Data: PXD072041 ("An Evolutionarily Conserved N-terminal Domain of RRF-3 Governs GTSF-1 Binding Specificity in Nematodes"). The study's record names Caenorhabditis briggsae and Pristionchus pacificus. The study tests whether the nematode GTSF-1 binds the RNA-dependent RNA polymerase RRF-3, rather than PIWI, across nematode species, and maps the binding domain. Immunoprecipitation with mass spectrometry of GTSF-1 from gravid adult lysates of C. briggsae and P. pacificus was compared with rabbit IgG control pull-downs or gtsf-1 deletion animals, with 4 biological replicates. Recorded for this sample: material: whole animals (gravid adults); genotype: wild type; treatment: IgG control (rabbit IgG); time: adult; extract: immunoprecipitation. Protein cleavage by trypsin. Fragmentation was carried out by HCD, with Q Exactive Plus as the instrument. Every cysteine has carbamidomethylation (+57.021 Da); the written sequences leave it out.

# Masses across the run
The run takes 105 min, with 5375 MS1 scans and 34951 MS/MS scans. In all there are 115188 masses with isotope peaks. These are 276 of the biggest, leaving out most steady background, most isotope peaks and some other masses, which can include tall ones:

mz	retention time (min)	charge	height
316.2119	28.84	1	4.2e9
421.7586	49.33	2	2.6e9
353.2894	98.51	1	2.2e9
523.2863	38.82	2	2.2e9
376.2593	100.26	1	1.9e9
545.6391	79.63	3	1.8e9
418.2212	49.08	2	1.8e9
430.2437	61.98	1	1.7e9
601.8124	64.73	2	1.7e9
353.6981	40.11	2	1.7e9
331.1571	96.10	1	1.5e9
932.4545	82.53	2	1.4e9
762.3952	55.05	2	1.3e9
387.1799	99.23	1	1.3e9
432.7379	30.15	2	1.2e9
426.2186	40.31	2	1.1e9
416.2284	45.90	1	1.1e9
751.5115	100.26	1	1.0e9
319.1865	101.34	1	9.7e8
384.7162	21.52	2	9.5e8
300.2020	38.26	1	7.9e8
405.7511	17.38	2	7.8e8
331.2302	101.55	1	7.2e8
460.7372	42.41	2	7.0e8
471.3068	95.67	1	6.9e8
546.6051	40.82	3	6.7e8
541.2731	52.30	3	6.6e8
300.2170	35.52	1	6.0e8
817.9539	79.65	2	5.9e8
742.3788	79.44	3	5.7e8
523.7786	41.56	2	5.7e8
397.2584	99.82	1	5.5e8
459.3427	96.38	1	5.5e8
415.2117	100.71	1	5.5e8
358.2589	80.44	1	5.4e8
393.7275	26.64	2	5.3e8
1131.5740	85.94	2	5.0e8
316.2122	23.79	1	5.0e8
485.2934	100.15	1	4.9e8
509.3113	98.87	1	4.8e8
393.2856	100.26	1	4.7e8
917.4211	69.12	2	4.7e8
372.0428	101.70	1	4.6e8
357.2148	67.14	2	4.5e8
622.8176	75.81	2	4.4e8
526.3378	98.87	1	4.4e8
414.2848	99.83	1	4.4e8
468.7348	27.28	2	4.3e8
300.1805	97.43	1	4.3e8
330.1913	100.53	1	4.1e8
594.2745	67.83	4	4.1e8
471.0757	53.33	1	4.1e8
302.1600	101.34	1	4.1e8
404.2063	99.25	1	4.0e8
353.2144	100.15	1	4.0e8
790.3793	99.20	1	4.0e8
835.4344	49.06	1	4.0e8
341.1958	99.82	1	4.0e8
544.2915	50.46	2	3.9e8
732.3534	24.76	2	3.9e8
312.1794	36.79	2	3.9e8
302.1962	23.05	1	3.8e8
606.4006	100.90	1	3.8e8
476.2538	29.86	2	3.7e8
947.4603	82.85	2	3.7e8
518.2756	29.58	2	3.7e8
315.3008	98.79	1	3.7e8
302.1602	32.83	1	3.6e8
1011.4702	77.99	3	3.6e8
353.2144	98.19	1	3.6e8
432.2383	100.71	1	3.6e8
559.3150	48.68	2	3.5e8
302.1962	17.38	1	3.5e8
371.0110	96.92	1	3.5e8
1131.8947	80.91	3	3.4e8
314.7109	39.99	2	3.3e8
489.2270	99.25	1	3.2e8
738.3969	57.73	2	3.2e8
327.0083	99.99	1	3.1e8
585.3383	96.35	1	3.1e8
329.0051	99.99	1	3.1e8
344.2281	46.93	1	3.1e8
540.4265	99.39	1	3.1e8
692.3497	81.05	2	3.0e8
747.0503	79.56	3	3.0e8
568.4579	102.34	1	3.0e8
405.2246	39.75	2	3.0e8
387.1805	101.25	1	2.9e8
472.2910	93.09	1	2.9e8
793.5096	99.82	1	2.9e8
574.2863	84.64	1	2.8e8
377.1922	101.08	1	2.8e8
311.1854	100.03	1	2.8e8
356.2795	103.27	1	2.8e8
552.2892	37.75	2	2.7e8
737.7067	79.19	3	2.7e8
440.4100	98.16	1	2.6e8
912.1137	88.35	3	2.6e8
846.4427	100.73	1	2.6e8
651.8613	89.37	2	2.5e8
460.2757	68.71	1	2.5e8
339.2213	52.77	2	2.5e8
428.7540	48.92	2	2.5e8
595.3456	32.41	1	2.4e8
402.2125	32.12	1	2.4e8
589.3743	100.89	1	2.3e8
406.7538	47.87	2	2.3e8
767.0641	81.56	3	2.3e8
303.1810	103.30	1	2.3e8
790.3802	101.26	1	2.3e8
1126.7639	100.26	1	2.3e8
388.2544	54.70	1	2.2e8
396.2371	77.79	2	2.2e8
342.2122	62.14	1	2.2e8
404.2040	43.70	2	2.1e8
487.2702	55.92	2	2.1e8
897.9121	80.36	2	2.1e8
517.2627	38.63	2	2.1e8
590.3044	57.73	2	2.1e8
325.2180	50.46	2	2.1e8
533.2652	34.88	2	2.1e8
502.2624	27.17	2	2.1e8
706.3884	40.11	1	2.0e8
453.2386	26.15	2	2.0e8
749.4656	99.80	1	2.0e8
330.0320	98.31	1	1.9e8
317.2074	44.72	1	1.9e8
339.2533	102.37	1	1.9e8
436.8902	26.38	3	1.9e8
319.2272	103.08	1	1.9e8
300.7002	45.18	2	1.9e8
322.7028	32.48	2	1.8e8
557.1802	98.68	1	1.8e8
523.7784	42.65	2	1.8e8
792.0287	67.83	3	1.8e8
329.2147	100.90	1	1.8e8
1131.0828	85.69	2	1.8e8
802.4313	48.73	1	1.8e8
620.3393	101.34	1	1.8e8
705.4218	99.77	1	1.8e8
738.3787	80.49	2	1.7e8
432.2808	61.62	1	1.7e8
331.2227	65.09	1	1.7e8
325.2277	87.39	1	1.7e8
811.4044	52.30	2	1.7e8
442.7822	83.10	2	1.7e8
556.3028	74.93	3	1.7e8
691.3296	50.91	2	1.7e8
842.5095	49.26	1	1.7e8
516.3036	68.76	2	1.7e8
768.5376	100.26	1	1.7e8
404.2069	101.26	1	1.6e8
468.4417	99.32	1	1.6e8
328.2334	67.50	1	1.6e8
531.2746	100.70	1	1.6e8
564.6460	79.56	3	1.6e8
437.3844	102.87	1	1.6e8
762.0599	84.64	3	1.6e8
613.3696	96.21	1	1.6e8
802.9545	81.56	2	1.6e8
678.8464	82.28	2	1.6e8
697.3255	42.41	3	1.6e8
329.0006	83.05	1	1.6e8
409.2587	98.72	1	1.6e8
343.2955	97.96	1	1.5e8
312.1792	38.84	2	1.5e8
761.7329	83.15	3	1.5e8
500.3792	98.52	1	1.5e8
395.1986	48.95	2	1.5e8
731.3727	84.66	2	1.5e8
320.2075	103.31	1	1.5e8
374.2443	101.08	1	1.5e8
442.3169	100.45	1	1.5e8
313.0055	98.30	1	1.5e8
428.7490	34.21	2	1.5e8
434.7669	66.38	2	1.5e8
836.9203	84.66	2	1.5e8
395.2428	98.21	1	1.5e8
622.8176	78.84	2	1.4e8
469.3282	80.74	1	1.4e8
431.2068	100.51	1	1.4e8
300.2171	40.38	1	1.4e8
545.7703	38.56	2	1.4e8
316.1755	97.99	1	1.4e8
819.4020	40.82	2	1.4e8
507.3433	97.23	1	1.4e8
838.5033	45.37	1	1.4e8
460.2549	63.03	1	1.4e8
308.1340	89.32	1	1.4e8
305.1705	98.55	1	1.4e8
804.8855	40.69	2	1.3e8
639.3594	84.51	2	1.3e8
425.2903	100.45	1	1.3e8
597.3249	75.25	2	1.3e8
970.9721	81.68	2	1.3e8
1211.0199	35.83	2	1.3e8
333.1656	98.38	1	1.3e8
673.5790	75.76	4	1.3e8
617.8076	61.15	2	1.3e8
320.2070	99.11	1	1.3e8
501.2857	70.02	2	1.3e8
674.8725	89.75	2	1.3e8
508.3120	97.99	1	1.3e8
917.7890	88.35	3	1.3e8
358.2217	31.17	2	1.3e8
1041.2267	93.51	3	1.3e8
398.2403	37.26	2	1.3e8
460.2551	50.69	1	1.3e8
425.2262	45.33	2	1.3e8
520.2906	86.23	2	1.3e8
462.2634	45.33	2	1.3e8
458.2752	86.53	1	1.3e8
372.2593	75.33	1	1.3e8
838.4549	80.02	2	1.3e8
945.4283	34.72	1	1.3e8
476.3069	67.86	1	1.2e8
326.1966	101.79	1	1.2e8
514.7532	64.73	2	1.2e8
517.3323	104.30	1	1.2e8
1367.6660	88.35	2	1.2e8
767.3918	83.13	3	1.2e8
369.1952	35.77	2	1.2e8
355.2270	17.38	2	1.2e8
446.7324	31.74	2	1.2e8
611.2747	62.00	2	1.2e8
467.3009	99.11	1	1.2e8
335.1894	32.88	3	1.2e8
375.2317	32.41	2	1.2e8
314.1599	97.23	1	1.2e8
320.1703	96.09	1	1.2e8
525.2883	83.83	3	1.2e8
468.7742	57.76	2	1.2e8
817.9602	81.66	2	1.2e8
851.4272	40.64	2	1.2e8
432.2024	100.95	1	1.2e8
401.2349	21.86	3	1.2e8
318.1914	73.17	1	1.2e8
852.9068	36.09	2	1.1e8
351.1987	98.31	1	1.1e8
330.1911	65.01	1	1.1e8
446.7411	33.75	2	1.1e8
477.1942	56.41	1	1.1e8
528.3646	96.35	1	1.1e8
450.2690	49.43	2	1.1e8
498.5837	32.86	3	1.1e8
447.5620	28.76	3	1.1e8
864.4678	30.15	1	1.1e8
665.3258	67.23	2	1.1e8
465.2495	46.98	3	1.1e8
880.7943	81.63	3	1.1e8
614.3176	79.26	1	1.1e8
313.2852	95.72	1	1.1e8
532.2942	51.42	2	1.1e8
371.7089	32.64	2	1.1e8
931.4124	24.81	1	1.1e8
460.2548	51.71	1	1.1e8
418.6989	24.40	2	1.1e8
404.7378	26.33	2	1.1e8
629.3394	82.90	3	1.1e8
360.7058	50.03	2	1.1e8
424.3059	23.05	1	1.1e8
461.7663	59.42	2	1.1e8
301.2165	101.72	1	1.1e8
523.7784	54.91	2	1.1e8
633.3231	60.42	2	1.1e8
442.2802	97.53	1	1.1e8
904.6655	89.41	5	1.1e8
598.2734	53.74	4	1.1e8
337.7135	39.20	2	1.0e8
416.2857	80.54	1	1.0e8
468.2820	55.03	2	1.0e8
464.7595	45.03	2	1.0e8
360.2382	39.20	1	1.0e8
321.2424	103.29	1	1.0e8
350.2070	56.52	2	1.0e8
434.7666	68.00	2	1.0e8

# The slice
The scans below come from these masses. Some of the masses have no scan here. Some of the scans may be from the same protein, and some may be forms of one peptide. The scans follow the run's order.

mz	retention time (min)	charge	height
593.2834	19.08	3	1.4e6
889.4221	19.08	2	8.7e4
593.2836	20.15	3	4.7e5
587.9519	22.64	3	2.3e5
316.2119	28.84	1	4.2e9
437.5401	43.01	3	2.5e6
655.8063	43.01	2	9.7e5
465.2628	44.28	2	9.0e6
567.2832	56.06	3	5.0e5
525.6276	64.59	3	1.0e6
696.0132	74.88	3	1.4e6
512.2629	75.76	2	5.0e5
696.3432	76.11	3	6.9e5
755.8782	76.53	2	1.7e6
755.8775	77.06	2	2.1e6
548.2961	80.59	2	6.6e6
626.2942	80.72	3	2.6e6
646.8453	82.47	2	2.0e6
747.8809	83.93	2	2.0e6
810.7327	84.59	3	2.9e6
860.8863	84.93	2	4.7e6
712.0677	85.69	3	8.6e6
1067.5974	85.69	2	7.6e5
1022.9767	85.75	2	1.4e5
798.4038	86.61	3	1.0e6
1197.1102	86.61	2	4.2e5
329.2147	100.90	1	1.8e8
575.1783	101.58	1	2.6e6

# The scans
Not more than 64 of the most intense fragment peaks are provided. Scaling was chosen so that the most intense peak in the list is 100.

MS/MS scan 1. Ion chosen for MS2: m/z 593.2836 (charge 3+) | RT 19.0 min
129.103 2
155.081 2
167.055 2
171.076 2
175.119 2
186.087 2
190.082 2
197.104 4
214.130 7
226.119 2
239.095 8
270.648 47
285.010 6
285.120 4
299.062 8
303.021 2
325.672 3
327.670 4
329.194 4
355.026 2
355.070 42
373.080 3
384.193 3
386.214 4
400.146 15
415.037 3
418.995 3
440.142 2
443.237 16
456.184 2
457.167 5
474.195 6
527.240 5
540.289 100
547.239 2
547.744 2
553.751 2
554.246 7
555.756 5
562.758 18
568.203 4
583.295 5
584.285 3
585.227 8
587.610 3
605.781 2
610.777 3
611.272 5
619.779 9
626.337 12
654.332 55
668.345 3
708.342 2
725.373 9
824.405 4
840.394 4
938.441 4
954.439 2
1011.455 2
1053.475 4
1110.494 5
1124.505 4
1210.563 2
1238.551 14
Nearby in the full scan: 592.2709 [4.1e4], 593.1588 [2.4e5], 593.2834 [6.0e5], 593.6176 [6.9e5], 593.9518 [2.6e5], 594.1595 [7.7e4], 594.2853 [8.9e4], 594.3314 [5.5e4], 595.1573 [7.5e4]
Fragment assignments:
175.119,y1
329.194,y3
386.214,y4
443.237,y5
540.289,y6
270.648,y6 2+
668.345,y7
725.373,y8
840.394,y9
954.439,y10
1011.455,y11
1124.505,y12
562.758,y12 2+
214.130,b2
583.295,b7
654.332,b8
327.670,b8 2+
384.193,b9 2+
824.405,b10
938.441,b11
1053.475,b12
527.240,b12 2+
1110.494,b13
555.756,b13 2+
1238.551,b14
619.779,b14 2+
708.342,y8-NH3
553.751,y12-H2O 2+
554.246,y12-NH3 2+
197.104,b2-NH3
547.239,b13-NH3 2+
610.777,b14-H2O 2+
611.272,b14-NH3 2+
626.337,a8
1210.563,a14
587.610,parent-NH3 3+
155.081,internal PG
171.076,internal P(ox)G
186.087,internal GQ
226.119,internal QP
285.120,internal P(ox)GN
400.146,internal P(ox)GND
457.167,internal P(ox)GNDG
585.227,internal P(ox)GNDGQ
547.744,b13-NH3 2+ 13C
Putative peptide: GRPGASGAP(ox)GNDGQPGGPGR
Estimated confidence: 90%
Protein: Collagen (WBGene00280448, A0A2A6BZS8, Pristionchus pacificus)

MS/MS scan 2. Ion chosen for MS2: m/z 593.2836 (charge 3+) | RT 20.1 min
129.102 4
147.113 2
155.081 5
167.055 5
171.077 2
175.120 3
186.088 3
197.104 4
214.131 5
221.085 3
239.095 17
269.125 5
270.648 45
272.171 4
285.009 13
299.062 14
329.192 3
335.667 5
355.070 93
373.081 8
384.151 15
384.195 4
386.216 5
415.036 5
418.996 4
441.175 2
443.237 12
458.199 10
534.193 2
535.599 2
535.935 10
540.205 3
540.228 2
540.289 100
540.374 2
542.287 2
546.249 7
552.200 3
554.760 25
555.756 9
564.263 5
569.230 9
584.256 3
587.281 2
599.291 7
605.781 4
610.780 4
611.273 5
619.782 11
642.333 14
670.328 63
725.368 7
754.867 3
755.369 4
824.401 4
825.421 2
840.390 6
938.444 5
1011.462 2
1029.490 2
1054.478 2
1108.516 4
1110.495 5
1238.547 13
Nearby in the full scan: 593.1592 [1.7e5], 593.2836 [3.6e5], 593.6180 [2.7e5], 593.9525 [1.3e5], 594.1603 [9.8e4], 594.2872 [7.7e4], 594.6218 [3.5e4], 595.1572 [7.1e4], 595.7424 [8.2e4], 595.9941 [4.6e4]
The same precursor as scan 1. A modification may sit on another residue here, which would move the fragments between the two sites. Recurring here: scan 1's y3, y4, y5, y6, y6 2+, y8, y9 and y11.
Fragment assignments:
175.120,y1
329.192,y3
386.216,y4
443.237,y5
540.289,y6
270.648,y6 2+
725.368,y8
840.390,y9
1011.462,y11
1108.516,y12
554.760,y12 2+
214.131,b2
384.195,b4
599.291,b7
670.328,b8
335.667,b8 2+
824.401,b10
938.444,b11
1110.495,b13
555.756,b13 2+
1238.547,b14
619.782,b14 2+
546.249,y12-NH3 2+
197.104,b2-NH3
610.780,b14-H2O 2+
611.273,b14-NH3 2+
642.333,a8
587.281,parent-H2O 3+
155.081,internal PG
171.077,internal P(ox)G
186.088,internal GQ
269.125,internal PGN
384.151,internal PGND
441.175,internal PGNDG
569.230,internal PGNDGQ
Putative peptide: GRP(ox)GASGAPGNDGQPGGPGR
Estimated confidence: 65%
Protein: Collagen (WBGene00280448, A0A2A6BZS8, Pristionchus pacificus), if the peptide is right

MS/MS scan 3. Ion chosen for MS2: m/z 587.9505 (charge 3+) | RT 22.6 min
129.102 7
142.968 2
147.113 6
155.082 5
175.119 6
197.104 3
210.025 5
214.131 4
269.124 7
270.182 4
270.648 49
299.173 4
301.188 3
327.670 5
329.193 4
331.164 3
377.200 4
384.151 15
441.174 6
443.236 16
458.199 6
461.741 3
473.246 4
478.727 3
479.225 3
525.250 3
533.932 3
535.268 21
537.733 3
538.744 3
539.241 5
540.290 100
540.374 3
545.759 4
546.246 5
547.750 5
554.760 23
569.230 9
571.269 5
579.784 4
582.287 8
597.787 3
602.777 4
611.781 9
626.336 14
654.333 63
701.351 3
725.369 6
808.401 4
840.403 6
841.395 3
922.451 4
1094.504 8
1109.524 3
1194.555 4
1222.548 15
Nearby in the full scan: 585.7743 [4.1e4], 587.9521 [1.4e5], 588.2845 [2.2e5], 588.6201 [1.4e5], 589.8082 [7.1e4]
Compared with scan 1, the neutral mass is about 16.00 Da lighter. The peaks in common include that scan's b8 2+, y1, y3, y5, y6, y6 2+, y8 and y9. Moved by the same mass, divided by the ion's charge: scan 1's b10 to 808.401, b11 to 922.451, b13 to 1094.504, b13 2+ to 547.750, b14 to 1222.548.
Fragment assignments:
175.119,y1
329.193,y3
443.236,y5
540.290,y6
270.648,y6 2+
725.369,y8
840.403,y9
554.760,y12 2+
214.131,b2
654.333,b8
327.670,b8 2+
808.401,b10
922.451,b11
1094.504,b13
547.750,b13 2+
1222.548,b14
611.781,b14 2+
545.759,y12-H2O 2+
546.246,y12-NH3 2+
197.104,b2-NH3
538.744,b13-H2O 2+
539.241,b13-NH3 2+
602.777,b14-H2O 2+
626.336,a8
1194.555,a14
155.082,internal PG
269.124,internal PGN
384.151,internal PGND
441.174,internal PGNDG
569.230,internal PGNDGQ
Putative peptide: GRPGASGAPGNDGQPGGPGR
Estimated confidence: 99%
Protein: Collagen (WBGene00280448, A0A2A6BZS8, Pristionchus pacificus)

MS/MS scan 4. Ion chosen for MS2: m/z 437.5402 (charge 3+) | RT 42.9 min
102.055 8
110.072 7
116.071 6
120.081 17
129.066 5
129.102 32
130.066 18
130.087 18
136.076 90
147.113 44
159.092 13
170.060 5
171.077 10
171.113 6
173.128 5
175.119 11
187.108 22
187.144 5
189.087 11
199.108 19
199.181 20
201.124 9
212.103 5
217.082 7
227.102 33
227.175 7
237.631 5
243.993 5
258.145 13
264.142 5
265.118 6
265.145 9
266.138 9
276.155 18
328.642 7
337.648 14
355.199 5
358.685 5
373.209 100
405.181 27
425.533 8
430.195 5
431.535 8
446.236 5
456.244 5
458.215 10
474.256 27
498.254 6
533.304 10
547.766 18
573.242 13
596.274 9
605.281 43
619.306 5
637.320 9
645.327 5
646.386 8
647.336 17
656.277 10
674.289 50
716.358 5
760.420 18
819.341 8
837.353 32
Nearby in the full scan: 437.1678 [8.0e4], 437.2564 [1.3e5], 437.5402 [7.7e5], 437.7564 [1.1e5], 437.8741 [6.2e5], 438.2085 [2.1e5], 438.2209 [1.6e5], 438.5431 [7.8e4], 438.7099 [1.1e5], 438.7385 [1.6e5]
Fragment assignments:
147.113,y1
276.155,y2
373.209,y3
187.108,y3 2+
474.256,y4
237.631,y4 2+
637.320,y5
547.766,y8 2+
605.281,y9 2+
217.082,b2
674.289,b5
337.648,b5 2+
837.353,b6
129.102,y1-H2O
130.087,y1-NH3
258.145,y2-H2O
130.066,y2-NH3 2+
355.199,y3-H2O
456.244,y4-H2O
619.306,y5-H2O
596.274,y9-H2O 2+
656.277,b5-H2O
328.642,b5-H2O 2+
819.341,b6-H2O
189.087,a2
431.535,parent-H2O 3+
171.113,internal TP-CO
199.108,internal TP
227.102,internal PE
265.118,internal YT
458.215,internal DRW
573.242,internal DRWD
102.055,immonium E
136.076,immonium Y
159.092,immonium W
Putative peptide: TDRWDYTPEK
Estimated confidence: 99%
Protein: H(+)-transporting two-sector ATPase (WBGene00113083, A0A2A6B2L3, Pristionchus pacificus)

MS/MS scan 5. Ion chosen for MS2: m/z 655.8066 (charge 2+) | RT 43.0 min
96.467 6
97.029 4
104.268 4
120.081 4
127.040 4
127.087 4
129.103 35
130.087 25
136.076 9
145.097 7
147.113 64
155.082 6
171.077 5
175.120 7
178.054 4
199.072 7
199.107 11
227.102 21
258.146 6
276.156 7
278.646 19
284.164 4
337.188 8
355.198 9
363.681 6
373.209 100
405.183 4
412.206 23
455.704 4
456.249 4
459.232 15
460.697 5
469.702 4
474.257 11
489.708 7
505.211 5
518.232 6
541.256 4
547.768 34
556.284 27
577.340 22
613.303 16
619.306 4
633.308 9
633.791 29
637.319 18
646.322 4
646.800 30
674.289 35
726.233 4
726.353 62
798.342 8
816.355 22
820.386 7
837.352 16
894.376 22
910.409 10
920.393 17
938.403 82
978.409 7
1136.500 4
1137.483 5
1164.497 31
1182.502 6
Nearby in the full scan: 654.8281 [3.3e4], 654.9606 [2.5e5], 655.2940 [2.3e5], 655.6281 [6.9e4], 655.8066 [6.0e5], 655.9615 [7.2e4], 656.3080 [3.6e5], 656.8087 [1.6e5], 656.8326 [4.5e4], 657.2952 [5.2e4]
The same neutral mass as scan 4, at another charge and at about the same time. Shared peaks include scan 4's b5, b6, y1, y2, y3, y4, y5 and y8 2+.
Fragment assignments:
147.113,y1
276.156,y2
373.209,y3
474.257,y4
637.319,y5
547.768,y8 2+
674.289,b5
837.352,b6
938.403,b7
469.702,b7 2+
518.232,b8 2+
1164.497,b9
129.103,y1-H2O
130.087,y1-NH3
258.146,y2-H2O
355.198,y3-H2O
456.249,y4-H2O
619.306,y5-H2O
199.072,b2-H2O
541.256,b4-H2O
920.393,b7-H2O
460.697,b7-H2O 2+
910.409,a7
1136.500,a9
646.800,parent-H2O 2+
199.107,internal TP
227.102,internal PE
136.076,immonium Y
Putative peptide: TDRWDYTPEK
Estimated confidence: 99%
Protein: H(+)-transporting two-sector ATPase (WBGene00113083, A0A2A6B2L3, Pristionchus pacificus)

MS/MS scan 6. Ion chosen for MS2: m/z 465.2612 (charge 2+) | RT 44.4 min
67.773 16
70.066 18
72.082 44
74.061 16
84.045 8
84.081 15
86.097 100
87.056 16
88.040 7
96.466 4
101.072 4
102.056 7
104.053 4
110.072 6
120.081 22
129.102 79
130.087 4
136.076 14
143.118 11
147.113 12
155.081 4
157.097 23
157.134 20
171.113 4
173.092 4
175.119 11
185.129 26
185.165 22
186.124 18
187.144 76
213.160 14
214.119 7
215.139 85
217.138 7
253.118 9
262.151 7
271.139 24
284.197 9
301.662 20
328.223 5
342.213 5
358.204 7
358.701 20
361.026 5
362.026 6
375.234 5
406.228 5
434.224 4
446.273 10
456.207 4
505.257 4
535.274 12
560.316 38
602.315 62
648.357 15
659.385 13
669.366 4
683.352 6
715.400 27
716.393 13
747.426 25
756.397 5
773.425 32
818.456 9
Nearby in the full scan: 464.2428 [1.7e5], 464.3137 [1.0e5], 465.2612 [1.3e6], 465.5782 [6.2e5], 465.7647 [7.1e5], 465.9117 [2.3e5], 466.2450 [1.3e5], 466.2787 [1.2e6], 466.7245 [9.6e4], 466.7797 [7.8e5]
Fragment assignments:
175.119,y1
262.151,y2
375.234,y3
446.273,y4
560.316,y5
659.385,y6
773.425,y7
157.097,b2
271.139,b3
756.397,y7-NH3
129.102,a2
72.082,immonium V
86.097,immonium L/I
87.056,immonium N
Putative peptide: GVNVNALSR
Estimated confidence: 95%
Protein: H(+)-transporting two-sector ATPase (WBGene00113083, A0A2A6B2L3, Pristionchus pacificus)

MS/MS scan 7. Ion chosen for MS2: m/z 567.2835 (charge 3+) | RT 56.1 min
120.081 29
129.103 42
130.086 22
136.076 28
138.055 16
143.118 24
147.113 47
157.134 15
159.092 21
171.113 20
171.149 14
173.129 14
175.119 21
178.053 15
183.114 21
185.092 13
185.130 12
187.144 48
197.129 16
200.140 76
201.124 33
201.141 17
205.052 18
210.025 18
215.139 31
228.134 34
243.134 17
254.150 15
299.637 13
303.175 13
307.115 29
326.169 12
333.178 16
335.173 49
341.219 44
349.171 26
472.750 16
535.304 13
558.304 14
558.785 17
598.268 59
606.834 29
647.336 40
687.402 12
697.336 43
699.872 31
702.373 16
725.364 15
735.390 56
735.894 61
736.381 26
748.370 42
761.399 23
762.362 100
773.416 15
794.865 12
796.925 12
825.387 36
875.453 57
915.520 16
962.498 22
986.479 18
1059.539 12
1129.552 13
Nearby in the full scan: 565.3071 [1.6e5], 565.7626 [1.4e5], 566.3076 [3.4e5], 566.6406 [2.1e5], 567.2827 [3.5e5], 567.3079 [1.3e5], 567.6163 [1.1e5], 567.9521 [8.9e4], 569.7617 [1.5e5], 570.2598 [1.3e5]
Fragment assignments:
147.113,y1
333.178,y3
647.336,y7
762.362,y8
875.453,y9
598.268,b5
299.637,b5 2+
697.336,b6
349.171,b6 2+
825.387,b7
129.103,y1-H2O
130.086,y1-NH3
986.479,y10-NH3
761.399,b7-CH4SO
341.219,internal VQL
Putative peptide: AHIM(ox)EVQLN(deam)GGSIADK
Estimated confidence: 55%
Protein: CRAL-TRIO domain containing protein (WBGene00113558, A0A2A6C646, Pristionchus pacificus), if the peptide is right

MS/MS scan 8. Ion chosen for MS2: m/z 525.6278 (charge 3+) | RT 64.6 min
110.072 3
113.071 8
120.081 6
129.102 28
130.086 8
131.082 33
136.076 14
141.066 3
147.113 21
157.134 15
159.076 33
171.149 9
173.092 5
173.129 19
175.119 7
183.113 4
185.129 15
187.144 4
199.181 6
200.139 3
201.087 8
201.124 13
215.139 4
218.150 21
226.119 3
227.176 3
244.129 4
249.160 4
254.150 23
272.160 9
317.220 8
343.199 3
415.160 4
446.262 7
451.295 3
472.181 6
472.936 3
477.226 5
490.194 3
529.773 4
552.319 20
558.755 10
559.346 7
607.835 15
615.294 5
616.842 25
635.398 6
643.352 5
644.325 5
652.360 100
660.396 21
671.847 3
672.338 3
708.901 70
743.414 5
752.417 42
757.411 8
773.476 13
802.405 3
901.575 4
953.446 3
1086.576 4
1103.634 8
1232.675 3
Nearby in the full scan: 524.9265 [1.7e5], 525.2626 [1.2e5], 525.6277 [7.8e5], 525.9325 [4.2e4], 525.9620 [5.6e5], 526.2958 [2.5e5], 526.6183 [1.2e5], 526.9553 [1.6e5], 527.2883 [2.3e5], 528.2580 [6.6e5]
Fragment assignments:
147.113,y1
218.150,y2
317.220,y3
446.262,y4
559.346,y5
660.396,y6
773.476,y7
901.575,y8
451.295,y8 2+
1103.634,y10
552.319,y10 2+
1232.675,y11
616.842,y11 2+
652.360,y12 2+
708.901,y13 2+
472.936,y13 3+
752.417,y14 2+
159.076,b2
272.160,b3
343.199,b4
129.102,y1-H2O
130.086,y1-NH3
200.139,y2-H2O
201.124,y2-NH3
607.835,y11-H2O 2+
643.352,y12-H2O 2+
743.414,y14-H2O 2+
141.066,b2-H2O
254.150,b3-H2O
131.082,a2
157.134,internal LA-CO
173.092,internal AE-CO
185.129,internal LA
187.144,internal IT-CO
201.087,internal AE
215.139,internal IT
244.129,internal DK
Putative peptide: ASLAESDKITLEVAK
Estimated confidence: 80%
Alternatives: ASLAESDKLTLEVAK, probability 20%
These differ only by I and L, which have the same mass.
Protein: H(+)-transporting two-sector ATPase (WBGene00113083, A0A2A6B2L3, Pristionchus pacificus)

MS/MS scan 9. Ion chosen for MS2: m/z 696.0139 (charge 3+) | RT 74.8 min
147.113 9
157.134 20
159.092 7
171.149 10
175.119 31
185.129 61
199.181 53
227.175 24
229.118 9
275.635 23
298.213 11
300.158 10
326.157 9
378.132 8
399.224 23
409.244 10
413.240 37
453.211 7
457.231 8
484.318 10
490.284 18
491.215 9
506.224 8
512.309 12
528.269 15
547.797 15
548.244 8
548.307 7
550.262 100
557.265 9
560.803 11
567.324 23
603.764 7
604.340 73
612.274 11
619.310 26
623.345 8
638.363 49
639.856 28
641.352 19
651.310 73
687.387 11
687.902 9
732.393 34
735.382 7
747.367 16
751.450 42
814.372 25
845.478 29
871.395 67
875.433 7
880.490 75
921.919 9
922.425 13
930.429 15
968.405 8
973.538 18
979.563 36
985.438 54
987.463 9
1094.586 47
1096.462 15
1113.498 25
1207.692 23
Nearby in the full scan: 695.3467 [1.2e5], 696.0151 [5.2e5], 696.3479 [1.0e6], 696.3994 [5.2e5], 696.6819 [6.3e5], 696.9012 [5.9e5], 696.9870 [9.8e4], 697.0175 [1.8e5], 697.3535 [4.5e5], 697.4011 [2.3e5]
Fragment assignments:
175.119,y1
453.211,y3
550.262,y4
275.635,y4 2+
651.310,y5
326.157,y5 2+
814.372,y6
871.395,y7
985.438,y8
1113.498,y9
930.429,y15 2+
227.175,b2
732.393,b6
845.478,b7
973.538,b8
968.405,y8-NH3
1096.462,y9-NH3
548.244,y9-H2O 2+
612.274,y10-H2O 2+
921.919,y15-NH3 2+
199.181,a2
378.132,internal DDF
491.215,internal DDFL
506.224,internal KDDF
922.425,y15-NH3 2+ 13C
Putative peptide: IIKDDFLQQNGYTPYDR
Estimated confidence: 99%
Protein: H(+)-transporting two-sector ATPase (WBGene00113083, A0A2A6B2L3, Pristionchus pacificus)

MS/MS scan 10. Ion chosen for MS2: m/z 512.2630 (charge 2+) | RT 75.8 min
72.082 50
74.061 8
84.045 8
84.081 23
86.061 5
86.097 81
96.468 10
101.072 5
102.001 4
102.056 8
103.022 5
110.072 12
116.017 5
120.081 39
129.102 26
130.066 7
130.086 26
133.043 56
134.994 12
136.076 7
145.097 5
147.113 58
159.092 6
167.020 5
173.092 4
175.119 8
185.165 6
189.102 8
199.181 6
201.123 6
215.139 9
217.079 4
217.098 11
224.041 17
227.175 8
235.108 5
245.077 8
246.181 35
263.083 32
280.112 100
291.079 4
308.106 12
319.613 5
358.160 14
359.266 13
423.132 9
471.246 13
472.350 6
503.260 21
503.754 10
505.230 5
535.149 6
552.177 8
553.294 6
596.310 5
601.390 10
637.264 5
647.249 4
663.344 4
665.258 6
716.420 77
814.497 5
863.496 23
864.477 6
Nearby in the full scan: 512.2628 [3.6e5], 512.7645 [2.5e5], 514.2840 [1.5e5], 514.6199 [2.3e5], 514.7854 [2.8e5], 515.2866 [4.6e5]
Fragment assignments:
147.113,y1
246.181,y2
359.266,y3
472.350,y4
601.390,y5
716.420,y6
863.496,y7
308.106,b2
423.132,b3
552.177,b4
665.258,b5
129.102,y1-H2O
130.086,y1-NH3
647.249,b5-H2O
133.043,a1
280.112,a2
637.264,a5
503.260,parent-H2O 2+
503.754,parent-NH3 2+
199.181,internal LL-CO
227.175,internal LL
245.077,internal DE
358.160,internal DEL
471.246,internal DELL
505.230,internal FDEL
72.082,immonium V
84.045,immonium E-H2O
84.081,immonium K-NH3
86.097,immonium L/I
102.056,immonium E
120.081,immonium F
Putative peptide: CFDELLVK
Estimated confidence: 99%
Protein: Mannose-P-dolichol utilization defect 1 protein homolog (WBGene00097990, A0A2A6B507, Pristionchus pacificus)

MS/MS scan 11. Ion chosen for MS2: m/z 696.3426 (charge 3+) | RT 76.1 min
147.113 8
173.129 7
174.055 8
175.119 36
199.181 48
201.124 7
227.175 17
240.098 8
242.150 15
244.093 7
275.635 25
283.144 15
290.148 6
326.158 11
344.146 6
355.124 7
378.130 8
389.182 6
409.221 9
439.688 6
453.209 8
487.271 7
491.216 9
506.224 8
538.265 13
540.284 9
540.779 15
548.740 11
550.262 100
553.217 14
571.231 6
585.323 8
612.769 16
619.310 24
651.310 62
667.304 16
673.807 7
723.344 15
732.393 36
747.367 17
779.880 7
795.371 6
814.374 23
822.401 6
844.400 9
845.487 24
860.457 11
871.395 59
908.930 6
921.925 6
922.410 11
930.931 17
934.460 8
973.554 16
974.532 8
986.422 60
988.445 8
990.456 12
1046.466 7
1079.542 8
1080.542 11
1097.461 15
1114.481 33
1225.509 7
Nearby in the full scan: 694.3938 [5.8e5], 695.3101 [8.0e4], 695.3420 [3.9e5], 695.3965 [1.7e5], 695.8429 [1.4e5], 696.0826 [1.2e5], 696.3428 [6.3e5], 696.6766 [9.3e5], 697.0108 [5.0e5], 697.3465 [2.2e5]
Against scan 9, the neutral mass is about 0.99 Da heavier. Recurring here: that scan's y1, y3, y4, y4 2+, y5, y5 2+, y6 and y7. Shifted by that mass, divided by the ion's charge: that scan's y8 to 986.422, y9 to 1114.481, y15 2+ to 930.931.
Fragment assignments:
175.119,y1
290.148,y2
453.209,y3
550.262,y4
275.635,y4 2+
651.310,y5
326.158,y5 2+
814.374,y6
871.395,y7
986.422,y8
1114.481,y9
930.931,y15 2+
227.175,b2
585.323,b5
732.393,b6
487.271,b8 2+
1097.461,y9-NH3
548.740,y9-H2O 2+
1225.509,y10-NH3
612.769,y10-H2O 2+
921.925,y15-H2O 2+
922.410,y15-NH3 2+
199.181,a2
242.150,internal LQ
244.093,internal QN(deam)
378.130,internal DDF
491.216,internal DDFL
506.224,internal KDDF
Putative peptide: IIKDDFLQQN(deam)GYTPYDR
Estimated confidence: 99%
Protein: H(+)-transporting two-sector ATPase (WBGene00113083, A0A2A6B2L3, Pristionchus pacificus)

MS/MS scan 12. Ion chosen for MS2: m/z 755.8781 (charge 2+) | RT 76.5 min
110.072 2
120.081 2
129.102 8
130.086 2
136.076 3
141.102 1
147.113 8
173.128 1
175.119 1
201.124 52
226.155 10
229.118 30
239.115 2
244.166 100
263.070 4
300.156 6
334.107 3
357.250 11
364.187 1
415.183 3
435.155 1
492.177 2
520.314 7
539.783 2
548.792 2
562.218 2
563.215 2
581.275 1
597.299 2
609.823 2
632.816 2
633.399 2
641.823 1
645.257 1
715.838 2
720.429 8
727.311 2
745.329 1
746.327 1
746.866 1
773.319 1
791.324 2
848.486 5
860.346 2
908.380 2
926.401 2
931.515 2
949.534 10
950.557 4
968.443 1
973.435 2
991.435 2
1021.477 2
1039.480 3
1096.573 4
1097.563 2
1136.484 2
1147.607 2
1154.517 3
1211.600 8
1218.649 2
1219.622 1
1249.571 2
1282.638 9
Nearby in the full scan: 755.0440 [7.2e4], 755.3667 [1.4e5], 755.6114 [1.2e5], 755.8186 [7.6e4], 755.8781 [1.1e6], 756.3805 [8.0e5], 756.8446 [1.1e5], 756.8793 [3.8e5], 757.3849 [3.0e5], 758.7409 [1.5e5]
Fragment assignments:
147.113,y1
244.166,y2
357.250,y3
520.314,y4
633.399,y5
720.429,y6
848.486,y7
949.534,y8
1096.573,y9
548.792,y9 2+
1211.600,y10
1282.638,y11
641.823,y11 2+
229.118,b2
300.156,b3
415.183,b4
562.218,b5
791.324,b7
991.435,b9
129.102,y1-H2O
130.086,y1-NH3
226.155,y2-H2O
539.783,y9-H2O 2+
1147.607,y10-CH4SO
597.299,y10-H2O 2+
609.823,y11-CH4SO 2+
632.816,y11-H2O 2+
645.257,b6-H2O
773.319,b7-H2O
860.346,b8-H2O
973.435,b9-H2O
1136.484,b10-H2O
1249.571,b11-H2O
201.124,a2
746.866,parent-H2O 2+
263.070,internal DM(ox)
334.107,internal ADM(ox)
364.187,internal SIY
435.155,internal ADM(ox)T
492.177,internal DM(ox)TQ
136.076,immonium Y
Putative peptide: DIADM(ox)TQSIYIPK
Estimated confidence: 99%
Protein: H(+)-transporting two-sector ATPase (WBGene00113083, A0A2A6B2L3, Pristionchus pacificus)

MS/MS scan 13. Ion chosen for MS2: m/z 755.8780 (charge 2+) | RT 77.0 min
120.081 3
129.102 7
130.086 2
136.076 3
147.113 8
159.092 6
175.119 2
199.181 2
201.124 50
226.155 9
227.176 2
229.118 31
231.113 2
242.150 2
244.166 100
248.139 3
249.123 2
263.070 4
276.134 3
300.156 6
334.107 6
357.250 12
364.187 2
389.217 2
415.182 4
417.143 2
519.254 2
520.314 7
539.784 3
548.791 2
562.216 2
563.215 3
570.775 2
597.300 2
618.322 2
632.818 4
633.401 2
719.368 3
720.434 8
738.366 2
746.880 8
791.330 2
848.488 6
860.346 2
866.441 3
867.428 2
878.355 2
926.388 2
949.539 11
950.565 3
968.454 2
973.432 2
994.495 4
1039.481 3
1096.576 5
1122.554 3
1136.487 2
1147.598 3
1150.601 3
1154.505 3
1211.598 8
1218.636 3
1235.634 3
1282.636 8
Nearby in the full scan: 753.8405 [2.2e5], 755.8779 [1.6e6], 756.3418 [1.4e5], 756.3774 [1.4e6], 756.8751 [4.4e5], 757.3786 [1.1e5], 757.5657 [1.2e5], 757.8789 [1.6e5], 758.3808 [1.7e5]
Same precursor as scan 12. Recurring here: scan 12's y5, y6, y7, y8, y9, y9 2+, y10 and y11.
Fragment assignments:
147.113,y1
244.166,y2
357.250,y3
520.314,y4
633.401,y5
720.434,y6
848.488,y7
949.539,y8
1096.576,y9
548.791,y9 2+
1211.598,y10
1282.636,y11
229.118,b2
300.156,b3
415.182,b4
562.216,b5
791.330,b7
878.355,b8
1154.505,b10
129.102,y1-H2O
130.086,y1-NH3
226.155,y2-H2O
539.784,y9-H2O 2+
1147.598,y10-CH4SO
597.300,y10-H2O 2+
1218.636,y11-CH4SO
632.818,y11-H2O 2+
860.346,b8-H2O
973.432,b9-H2O
1136.487,b10-H2O
201.124,a2
263.070,internal DM(ox)
334.107,internal ADM(ox)
364.187,internal SIY
136.076,immonium Y
Putative peptide: DIADM(ox)TQSIYIPK
Estimated confidence: 99%
Protein: H(+)-transporting two-sector ATPase (WBGene00113083, A0A2A6B2L3, Pristionchus pacificus)

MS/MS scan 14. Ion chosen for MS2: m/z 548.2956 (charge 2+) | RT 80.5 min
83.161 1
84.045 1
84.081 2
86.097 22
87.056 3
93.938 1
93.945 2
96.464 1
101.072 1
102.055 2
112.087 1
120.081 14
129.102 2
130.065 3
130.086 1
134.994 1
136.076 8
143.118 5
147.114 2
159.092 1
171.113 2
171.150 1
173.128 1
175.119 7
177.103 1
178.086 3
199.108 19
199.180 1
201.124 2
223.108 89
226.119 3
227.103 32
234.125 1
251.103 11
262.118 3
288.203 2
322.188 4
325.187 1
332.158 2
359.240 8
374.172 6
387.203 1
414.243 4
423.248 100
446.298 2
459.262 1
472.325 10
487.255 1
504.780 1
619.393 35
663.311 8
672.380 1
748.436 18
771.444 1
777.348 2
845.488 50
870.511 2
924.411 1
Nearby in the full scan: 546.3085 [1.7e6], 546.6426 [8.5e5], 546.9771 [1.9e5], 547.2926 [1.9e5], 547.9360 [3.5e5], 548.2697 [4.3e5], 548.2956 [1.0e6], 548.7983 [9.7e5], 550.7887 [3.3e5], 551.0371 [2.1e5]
Fragment assignments:
175.119,y1
288.203,y2
359.240,y3
472.325,y4
619.393,y5
748.436,y6
845.488,y7
423.248,y7 2+
504.780,y8 2+
251.103,b2
414.243,y7-H2O 2+
223.108,a2
199.108,internal PE-CO
227.103,internal PE
374.172,internal PEF
487.255,internal PEFI
84.045,immonium E-H2O
86.097,immonium L/I
102.055,immonium E
112.087,immonium R-NH3
120.081,immonium F
136.076,immonium Y
Putative peptide: SYPEFIALR
Estimated confidence: 99%
Protein: H(+)-transporting two-sector ATPase (WBGene00113083, A0A2A6B2L3, Pristionchus pacificus)

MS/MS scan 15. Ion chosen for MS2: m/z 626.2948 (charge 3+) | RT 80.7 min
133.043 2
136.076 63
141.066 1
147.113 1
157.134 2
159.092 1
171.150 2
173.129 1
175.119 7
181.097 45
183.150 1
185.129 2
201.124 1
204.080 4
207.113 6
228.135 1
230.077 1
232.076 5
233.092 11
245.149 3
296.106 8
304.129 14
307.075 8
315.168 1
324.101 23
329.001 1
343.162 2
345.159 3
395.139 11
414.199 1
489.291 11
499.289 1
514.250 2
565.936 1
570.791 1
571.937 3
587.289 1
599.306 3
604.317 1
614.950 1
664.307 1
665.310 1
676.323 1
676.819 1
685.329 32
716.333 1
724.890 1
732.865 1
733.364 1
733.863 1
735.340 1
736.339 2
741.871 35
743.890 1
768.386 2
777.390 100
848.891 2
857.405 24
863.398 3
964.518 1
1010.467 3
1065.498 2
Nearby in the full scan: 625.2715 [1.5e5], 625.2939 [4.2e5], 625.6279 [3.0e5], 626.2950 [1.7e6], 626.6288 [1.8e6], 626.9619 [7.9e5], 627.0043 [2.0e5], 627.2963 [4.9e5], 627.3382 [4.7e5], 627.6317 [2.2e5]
Fragment assignments:
175.119,y1
489.291,y4
245.149,y4 2+
604.317,y5
733.364,y6
514.250,y8 2+
570.791,y9 2+
599.306,y10 2+
685.329,y12 2+
741.871,y13 2+
777.390,y14 2+
857.405,y15 2+
571.937,y15 3+
324.101,b2
395.139,b3
587.289,y5-NH3
716.333,y6-NH3
863.398,y7-NH3
1010.467,y8-NH3
676.323,y12-H2O 2+
676.819,y12-NH3 2+
732.865,y13-H2O 2+
768.386,y14-H2O 2+
848.891,y15-NH3 2+
296.106,a2
157.134,internal AL-CO
185.129,internal AL
204.080,internal CA-CO
228.135,internal GGI
230.077,internal DGG
232.076,internal CA
343.162,internal LDGG
345.159,internal CAL
133.043,immonium C(cam)
136.076,immonium Y
Putative peptide: YCALDGGIFFEDGTRR
Estimated confidence: 75%
Alternatives: YCAIDGGIFFEDGTRR, probability 25%
These differ only by I and L, which have the same mass.
Protein: Collagen (WBGene00280448, A0A2A6BZS8, Pristionchus pacificus)

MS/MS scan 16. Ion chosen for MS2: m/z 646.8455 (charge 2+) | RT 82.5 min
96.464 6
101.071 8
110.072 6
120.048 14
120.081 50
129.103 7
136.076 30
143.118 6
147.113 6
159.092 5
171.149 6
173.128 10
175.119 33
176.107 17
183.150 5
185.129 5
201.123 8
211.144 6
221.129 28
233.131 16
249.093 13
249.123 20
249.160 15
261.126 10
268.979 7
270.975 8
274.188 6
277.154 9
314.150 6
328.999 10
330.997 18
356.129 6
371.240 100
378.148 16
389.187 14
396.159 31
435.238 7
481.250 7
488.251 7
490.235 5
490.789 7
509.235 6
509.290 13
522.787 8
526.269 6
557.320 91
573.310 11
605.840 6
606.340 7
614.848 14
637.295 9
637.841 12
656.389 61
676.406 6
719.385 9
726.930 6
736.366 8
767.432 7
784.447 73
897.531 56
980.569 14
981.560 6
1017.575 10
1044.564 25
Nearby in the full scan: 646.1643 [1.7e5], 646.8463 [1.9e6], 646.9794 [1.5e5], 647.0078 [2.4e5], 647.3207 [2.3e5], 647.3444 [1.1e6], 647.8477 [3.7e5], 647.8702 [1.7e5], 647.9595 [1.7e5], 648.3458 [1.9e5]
Fragment assignments:
175.119,y1
274.188,y2
371.240,y3
557.320,y4
656.389,y5
784.447,y6
897.531,y7
1044.564,y8
522.787,y8 2+
573.310,y9 2+
249.123,b2
396.159,b3
637.295,b5
736.366,b6
980.569,y8-CH4SO
490.789,y8-CH4SO 2+
378.148,b3-H2O
221.129,a2
614.848,parent-CH4SO 2+
637.841,parent-H2O 2+
233.131,internal M(ox)L-CO
249.093,internal TM(ox)
261.126,internal M(ox)L
389.187,internal M(ox)LQ
488.251,internal M(ox)LQV
490.235,internal TM(ox)LQ
101.071,immonium Q
120.081,immonium F
159.092,immonium W
Putative peptide: FTM(ox)LQVWPVR
Estimated confidence: 99%
Protein: H(+)-transporting two-sector ATPase (WBGene00113083, A0A2A6B2L3, Pristionchus pacificus)

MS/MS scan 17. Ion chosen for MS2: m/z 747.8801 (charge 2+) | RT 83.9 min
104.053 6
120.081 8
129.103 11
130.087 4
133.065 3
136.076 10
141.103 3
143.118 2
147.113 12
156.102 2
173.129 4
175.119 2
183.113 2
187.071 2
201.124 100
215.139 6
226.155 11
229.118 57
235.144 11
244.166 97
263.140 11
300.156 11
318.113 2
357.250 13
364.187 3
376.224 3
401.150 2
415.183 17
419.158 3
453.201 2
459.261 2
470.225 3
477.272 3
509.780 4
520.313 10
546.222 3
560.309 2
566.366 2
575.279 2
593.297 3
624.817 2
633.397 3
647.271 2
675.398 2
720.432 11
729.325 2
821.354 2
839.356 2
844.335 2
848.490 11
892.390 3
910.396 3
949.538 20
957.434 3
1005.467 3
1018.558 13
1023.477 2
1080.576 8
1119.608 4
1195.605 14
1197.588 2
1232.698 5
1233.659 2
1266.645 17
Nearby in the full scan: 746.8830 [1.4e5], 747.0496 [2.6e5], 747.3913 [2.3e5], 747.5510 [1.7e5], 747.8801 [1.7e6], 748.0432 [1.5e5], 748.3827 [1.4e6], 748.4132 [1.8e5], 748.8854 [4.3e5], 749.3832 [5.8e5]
Against scan 13, this peptide measures about 16.00 Da lighter. The peaks in common include that scan's y1, y2, y3, y4, y5, y6, y7 and y8. Moved by the same mass: scan 13's b5 to 546.222, y9 to 1080.576, y10 to 1195.605, y11 to 1266.645.
Fragment assignments:
147.113,y1
244.166,y2
357.250,y3
520.313,y4
633.397,y5
720.432,y6
848.490,y7
949.538,y8
1080.576,y9
1195.605,y10
1266.645,y11
229.118,b2
300.156,b3
415.183,b4
546.222,b5
647.271,b6
129.103,y1-H2O
130.087,y1-NH3
226.155,y2-H2O
624.817,y11-H2O 2+
957.434,b9-H2O
201.124,a2
187.071,internal AD
318.113,internal ADM
364.187,internal SIY
419.158,internal ADMT
477.272,internal SIYI
104.053,immonium M
136.076,immonium Y
Putative peptide: DIADMTQSIYIPK
Estimated confidence: 99%
Protein: H(+)-transporting two-sector ATPase (WBGene00113083, A0A2A6B2L3, Pristionchus pacificus)

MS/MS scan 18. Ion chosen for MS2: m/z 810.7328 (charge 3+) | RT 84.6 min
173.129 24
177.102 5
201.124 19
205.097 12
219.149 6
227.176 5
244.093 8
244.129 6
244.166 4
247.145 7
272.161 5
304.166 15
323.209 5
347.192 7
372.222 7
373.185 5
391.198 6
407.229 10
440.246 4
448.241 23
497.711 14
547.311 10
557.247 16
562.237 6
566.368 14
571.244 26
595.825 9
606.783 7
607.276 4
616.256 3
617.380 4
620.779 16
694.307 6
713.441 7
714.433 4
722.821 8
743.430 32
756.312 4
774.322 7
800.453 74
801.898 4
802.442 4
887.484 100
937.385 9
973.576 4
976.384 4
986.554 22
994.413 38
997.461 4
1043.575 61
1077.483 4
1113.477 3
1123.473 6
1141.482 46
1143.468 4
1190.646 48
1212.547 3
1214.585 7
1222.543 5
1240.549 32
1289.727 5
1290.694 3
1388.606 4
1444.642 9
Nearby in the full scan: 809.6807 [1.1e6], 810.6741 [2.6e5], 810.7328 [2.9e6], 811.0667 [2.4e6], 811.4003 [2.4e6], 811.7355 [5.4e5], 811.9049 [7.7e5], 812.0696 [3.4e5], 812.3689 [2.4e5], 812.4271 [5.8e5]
Fragment assignments:
347.192,y3
448.241,y4
547.311,y5
743.430,y7
372.222,y7 2+
800.453,y8
887.484,y9
986.554,y10
1043.575,y11
1190.646,y12
595.825,y12 2+
244.093,b2
616.256,b5
774.322,b7
937.385,b8
994.413,b9
497.711,b9 2+
1141.482,b10
571.244,b10 2+
1240.549,b11
620.779,b11 2+
694.307,b12 2+
1444.642,b13
722.821,b13 2+
756.312,b7-H2O
1123.473,b10-H2O
562.237,b10-H2O 2+
1222.543,b11-H2O
1212.547,a11
173.129,internal VT-CO
177.102,internal GF-CO
201.124,internal VT
205.097,internal GF
219.149,internal FV-CO
244.129,internal DK
247.145,internal FV
272.161,internal VTA
304.166,internal GFV
391.198,internal FGVS
Putative peptide: DQDKESAYGFVFGVSGPVVTAEK
Estimated confidence: 99%
Protein: H(+)-transporting two-sector ATPase (WBGene00113083, A0A2A6B2L3, Pristionchus pacificus)

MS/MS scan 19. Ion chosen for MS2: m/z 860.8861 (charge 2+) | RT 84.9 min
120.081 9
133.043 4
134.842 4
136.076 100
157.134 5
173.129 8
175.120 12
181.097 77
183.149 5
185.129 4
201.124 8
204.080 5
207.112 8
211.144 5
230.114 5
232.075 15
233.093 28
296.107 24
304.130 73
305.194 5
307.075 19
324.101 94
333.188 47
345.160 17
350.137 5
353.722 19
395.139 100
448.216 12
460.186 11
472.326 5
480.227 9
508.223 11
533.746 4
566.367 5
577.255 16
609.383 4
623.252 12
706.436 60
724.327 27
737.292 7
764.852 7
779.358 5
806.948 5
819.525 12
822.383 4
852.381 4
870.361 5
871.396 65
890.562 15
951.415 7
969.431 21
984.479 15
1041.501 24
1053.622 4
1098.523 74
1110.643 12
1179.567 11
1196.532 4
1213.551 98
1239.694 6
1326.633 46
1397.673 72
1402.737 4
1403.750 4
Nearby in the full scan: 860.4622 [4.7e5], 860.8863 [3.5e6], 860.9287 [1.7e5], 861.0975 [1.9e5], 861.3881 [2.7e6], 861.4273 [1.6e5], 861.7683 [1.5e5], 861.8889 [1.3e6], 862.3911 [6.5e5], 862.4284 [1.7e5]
Fragment assignments:
175.120,y1
333.188,y3
448.216,y4
577.255,y5
724.327,y6
871.396,y7
984.479,y8
1041.501,y9
1098.523,y10
1213.551,y11
1326.633,y12
1397.673,y13
779.358,y14 2+
324.101,b2
395.139,b3
508.223,b4
623.252,b5
737.292,b7
1196.532,y11-NH3
296.107,a2
480.227,a4
852.381,parent-NH3 2+
157.134,internal AL-CO
185.129,internal AL
204.080,internal CA-CO
232.075,internal CA
345.160,internal CAL
460.186,internal CALD
120.081,immonium F
133.043,immonium C(cam)
136.076,immonium Y
Putative peptide: YCALDGGIFFEDGTR
Estimated confidence: 75%
Alternatives: YCAIDGGIFFEDGTR, probability 25%
These differ only by I and L, which have the same mass.
Protein: Collagen (WBGene00280448, A0A2A6BZS8, Pristionchus pacificus)

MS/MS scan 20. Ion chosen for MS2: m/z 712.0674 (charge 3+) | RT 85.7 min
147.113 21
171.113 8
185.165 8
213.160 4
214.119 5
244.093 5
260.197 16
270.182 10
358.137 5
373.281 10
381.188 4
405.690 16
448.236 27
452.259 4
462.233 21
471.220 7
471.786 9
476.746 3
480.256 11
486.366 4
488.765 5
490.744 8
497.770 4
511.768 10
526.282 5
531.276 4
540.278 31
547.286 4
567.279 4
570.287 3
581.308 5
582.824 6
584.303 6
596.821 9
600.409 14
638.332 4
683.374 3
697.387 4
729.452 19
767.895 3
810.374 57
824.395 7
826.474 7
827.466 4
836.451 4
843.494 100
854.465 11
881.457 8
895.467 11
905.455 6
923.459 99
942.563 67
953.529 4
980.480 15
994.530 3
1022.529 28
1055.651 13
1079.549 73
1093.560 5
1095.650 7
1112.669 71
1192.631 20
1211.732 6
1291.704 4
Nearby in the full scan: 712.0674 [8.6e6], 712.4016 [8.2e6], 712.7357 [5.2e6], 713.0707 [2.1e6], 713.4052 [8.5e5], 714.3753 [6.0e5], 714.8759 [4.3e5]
Fragment assignments:
147.113,y1
260.197,y2
373.281,y3
486.366,y4
600.409,y5
729.452,y6
843.494,y7
942.563,y8
471.786,y8 2+
1055.651,y9
1112.669,y10
1211.732,y11
381.188,b4
480.256,b5
581.308,b6
638.332,b7
810.374,b9
405.690,b9 2+
923.459,b10
462.233,b10 2+
1022.529,b11
511.768,b11 2+
1079.549,b12
540.278,b12 2+
1192.631,b13
596.821,b13 2+
1291.704,b14
767.895,b16 2+
881.457,b18 2+
826.474,y7-NH3
1095.650,y10-NH3
905.455,b10-H2O
531.276,b12-H2O 2+
452.259,a5
895.467,a10
994.530,a11
171.113,internal GL
185.165,internal LV-CO
213.160,internal LV
214.119,internal VN
244.093,internal NE
270.182,internal LVG
358.137,internal NEN
471.220,internal NENL
Putative peptide: VGSHVTGGDLVGLVNENLLIK
Estimated confidence: 99%
Protein: H(+)-transporting two-sector ATPase (WBGene00113083, A0A2A6B2L3, Pristionchus pacificus)

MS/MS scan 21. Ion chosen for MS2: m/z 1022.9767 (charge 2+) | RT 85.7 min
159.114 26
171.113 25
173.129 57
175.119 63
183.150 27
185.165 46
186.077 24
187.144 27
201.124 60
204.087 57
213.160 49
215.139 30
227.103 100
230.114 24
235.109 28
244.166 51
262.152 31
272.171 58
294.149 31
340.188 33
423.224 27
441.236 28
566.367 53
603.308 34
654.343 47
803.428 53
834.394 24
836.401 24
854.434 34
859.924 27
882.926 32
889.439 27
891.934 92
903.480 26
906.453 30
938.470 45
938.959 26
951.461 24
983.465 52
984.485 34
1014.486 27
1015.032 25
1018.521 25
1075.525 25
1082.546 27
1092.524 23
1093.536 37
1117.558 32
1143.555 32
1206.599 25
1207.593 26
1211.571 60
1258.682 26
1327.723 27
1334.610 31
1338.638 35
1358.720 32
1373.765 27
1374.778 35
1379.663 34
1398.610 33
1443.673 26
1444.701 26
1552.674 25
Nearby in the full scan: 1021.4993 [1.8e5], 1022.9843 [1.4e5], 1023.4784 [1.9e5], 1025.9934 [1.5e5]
Fragment assignments:
294.149,y2
854.434,y8
983.465,y9
1082.546,y10
1211.571,y11
1443.673,y13
891.934,y16 2+
834.394,y15-H2O 2+
882.926,y16-H2O 2+
235.109,a2
Putative peptide: DFPELTMEVEGTTTSIM(ox)K
Estimated confidence: 90%
Protein: H(+)-transporting two-sector ATPase (WBGene00113083, A0A2A6B2L3, Pristionchus pacificus)

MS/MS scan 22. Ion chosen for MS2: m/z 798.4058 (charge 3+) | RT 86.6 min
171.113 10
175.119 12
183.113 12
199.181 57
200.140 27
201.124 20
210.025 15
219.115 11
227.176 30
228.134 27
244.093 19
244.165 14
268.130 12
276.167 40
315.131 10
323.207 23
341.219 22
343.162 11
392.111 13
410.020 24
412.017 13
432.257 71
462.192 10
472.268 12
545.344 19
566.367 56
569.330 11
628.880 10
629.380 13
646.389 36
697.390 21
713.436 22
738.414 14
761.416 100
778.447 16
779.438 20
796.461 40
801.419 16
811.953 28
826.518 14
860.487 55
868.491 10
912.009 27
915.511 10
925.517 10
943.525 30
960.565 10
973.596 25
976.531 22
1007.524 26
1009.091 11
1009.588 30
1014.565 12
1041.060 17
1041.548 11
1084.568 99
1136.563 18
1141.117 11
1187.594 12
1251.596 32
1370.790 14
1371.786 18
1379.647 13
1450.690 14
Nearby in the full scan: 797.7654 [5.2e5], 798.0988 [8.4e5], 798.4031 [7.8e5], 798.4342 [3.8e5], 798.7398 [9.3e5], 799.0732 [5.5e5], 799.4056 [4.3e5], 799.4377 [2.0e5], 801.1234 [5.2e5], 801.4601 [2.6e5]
Fragment assignments:
175.119,y1
276.167,y2
432.257,y4
545.344,y5
646.389,y6
761.416,y7
860.487,y8
1007.524,y9
1136.563,y10
1251.596,y11
1379.647,y12
1450.690,y13
228.134,b2
341.219,b3
569.330,b5
697.390,b6
796.461,b7
943.525,b8
1014.565,b9
1187.594,y11-CH4SO
323.207,b3-H2O
778.447,b7-H2O
779.438,b7-NH3
925.517,b8-H2O
200.140,a2
171.113,internal IG
183.113,internal VT-H2O
199.181,internal LI-CO
201.124,internal VT
219.115,internal FA
227.176,internal LI
244.093,internal DQ
315.131,internal AQD
343.162,internal DQV
392.111,internal DEM(ox)
Putative peptide: QVLIDQVFAQDEM(ox)VDTIGVTR
Estimated confidence: 99%
Protein: CRAL-TRIO domain containing protein (WBGene00113558, A0A2A6C646, Pristionchus pacificus)

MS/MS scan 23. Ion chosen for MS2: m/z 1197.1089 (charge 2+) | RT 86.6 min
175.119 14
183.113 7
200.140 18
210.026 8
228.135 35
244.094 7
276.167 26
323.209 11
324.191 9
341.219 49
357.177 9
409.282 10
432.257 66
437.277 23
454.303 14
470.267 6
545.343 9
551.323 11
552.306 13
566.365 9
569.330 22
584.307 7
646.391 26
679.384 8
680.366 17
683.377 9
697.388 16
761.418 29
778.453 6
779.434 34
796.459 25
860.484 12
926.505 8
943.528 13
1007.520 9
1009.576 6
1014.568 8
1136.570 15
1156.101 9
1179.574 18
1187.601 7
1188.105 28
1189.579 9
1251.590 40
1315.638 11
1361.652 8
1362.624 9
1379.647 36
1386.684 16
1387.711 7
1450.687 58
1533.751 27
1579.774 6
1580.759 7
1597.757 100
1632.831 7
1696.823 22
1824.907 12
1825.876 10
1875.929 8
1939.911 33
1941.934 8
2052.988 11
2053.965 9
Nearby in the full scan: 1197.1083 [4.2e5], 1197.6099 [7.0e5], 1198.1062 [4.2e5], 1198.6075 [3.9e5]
The same neutral mass as scan 22, at another charge and at about the same time. Shared peaks include scan 22's y6, y7, y8, y9, y10, y11, y12 and y13.
Fragment assignments:
175.119,y1
276.167,y2
432.257,y4
545.343,y5
646.391,y6
761.418,y7
860.484,y8
1007.520,y9
1136.570,y10
1251.590,y11
1379.647,y12
1450.687,y13
1597.757,y14
1696.823,y15
1939.911,y17
2052.988,y18
228.135,b2
341.219,b3
454.303,b4
569.330,b5
697.388,b6
796.459,b7
943.528,b8
1014.568,b9
1386.684,b12
1362.624,y12-NH3
1533.751,y14-CH4SO
1632.831,y15-CH4SO
323.209,b3-H2O
324.191,b3-NH3
437.277,b4-NH3
551.323,b5-H2O
552.306,b5-NH3
679.384,b6-H2O
680.366,b6-NH3
778.453,b7-H2O
779.434,b7-NH3
926.505,b8-NH3
200.140,a2
1188.105,parent-H2O 2+
244.094,internal DQ
357.177,internal IDQ
Putative peptide: QVLIDQVFAQDEM(ox)VDTIGVTR
Estimated confidence: 99%
Protein: CRAL-TRIO domain containing protein (WBGene00113558, A0A2A6C646, Pristionchus pacificus)

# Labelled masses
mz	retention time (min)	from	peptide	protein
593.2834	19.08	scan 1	GRPGASGAP(ox)GNDGQPGGPGR	Collagen (A0A2A6BZS8)
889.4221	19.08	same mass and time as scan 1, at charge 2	GRPGASGAP(ox)GNDGQPGGPGR	Collagen (A0A2A6BZS8)
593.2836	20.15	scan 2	GRP(ox)GASGAPGNDGQPGGPGR (uncertain)	Collagen (A0A2A6BZS8), if the peptide is right
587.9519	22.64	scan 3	GRPGASGAPGNDGQPGGPGR	Collagen (A0A2A6BZS8)
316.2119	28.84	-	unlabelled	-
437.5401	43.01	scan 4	TDRWDYTPEK	H(+)-transporting two-sector ATPase (A0A2A6B2L3)
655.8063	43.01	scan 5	TDRWDYTPEK	H(+)-transporting two-sector ATPase (A0A2A6B2L3)
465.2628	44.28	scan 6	GVNVNALSR	H(+)-transporting two-sector ATPase (A0A2A6B2L3)
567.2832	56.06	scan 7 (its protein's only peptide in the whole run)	AHIM(ox)EVQLN(deam)GGSIADK (uncertain)	CRAL-TRIO domain containing protein (A0A2A6C646), if the peptide is right (rests on one peptide)
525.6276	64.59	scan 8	ASLAESDKITLEVAK (I or L uncertain)	H(+)-transporting two-sector ATPase (A0A2A6B2L3)
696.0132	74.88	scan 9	IIKDDFLQQNGYTPYDR	H(+)-transporting two-sector ATPase (A0A2A6B2L3)
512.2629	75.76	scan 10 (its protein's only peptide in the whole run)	CFDELLVK	Mannose-P-dolichol utilization defect 1 protein homolog (A0A2A6B507) (rests on one peptide)
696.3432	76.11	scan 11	IIKDDFLQQN(deam)GYTPYDR	H(+)-transporting two-sector ATPase (A0A2A6B2L3)
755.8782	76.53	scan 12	DIADM(ox)TQSIYIPK	H(+)-transporting two-sector ATPase (A0A2A6B2L3)
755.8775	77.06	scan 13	DIADM(ox)TQSIYIPK	H(+)-transporting two-sector ATPase (A0A2A6B2L3)
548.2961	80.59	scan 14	SYPEFIALR	H(+)-transporting two-sector ATPase (A0A2A6B2L3)
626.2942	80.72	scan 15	YCALDGGIFFEDGTRR (I or L uncertain)	Collagen (A0A2A6BZS8)
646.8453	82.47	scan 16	FTM(ox)LQVWPVR	H(+)-transporting two-sector ATPase (A0A2A6B2L3)
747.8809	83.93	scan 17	DIADMTQSIYIPK	H(+)-transporting two-sector ATPase (A0A2A6B2L3)
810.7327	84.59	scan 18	DQDKESAYGFVFGVSGPVVTAEK	H(+)-transporting two-sector ATPase (A0A2A6B2L3)
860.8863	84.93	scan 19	YCALDGGIFFEDGTR (I or L uncertain)	Collagen (A0A2A6BZS8)
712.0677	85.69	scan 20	VGSHVTGGDLVGLVNENLLIK	H(+)-transporting two-sector ATPase (A0A2A6B2L3)
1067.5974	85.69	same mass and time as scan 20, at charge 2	VGSHVTGGDLVGLVNENLLIK	H(+)-transporting two-sector ATPase (A0A2A6B2L3)
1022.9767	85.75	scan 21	DFPELTMEVEGTTTSIM(ox)K	H(+)-transporting two-sector ATPase (A0A2A6B2L3)
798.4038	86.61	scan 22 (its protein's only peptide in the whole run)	QVLIDQVFAQDEM(ox)VDTIGVTR	CRAL-TRIO domain containing protein (A0A2A6C646) (rests on one peptide)
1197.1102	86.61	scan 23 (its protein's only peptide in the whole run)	QVLIDQVFAQDEM(ox)VDTIGVTR	CRAL-TRIO domain containing protein (A0A2A6C646) (rests on one peptide)
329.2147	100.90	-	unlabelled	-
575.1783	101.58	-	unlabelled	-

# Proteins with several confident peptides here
- Scans 1, 3, 15 and 19: 3 peptides of Collagen (WBGene00280448, A0A2A6BZS8, Pristionchus pacificus). These scans cover residues 299-318 and 334-349 of its 350 residues. Scan 2 may belong here too.
- Scans 4, 5, 6, 8, 9, 11, 12, 13, 14, 16, 17, 18, 20 and 21: 10 peptides of H(+)-transporting two-sector ATPase (WBGene00113083, A0A2A6B2L3, Pristionchus pacificus). These scans cover residues 7-29, 104-135, 139-159, 199-208, 286-303, 464-472 and 495-526 of its 613 residues.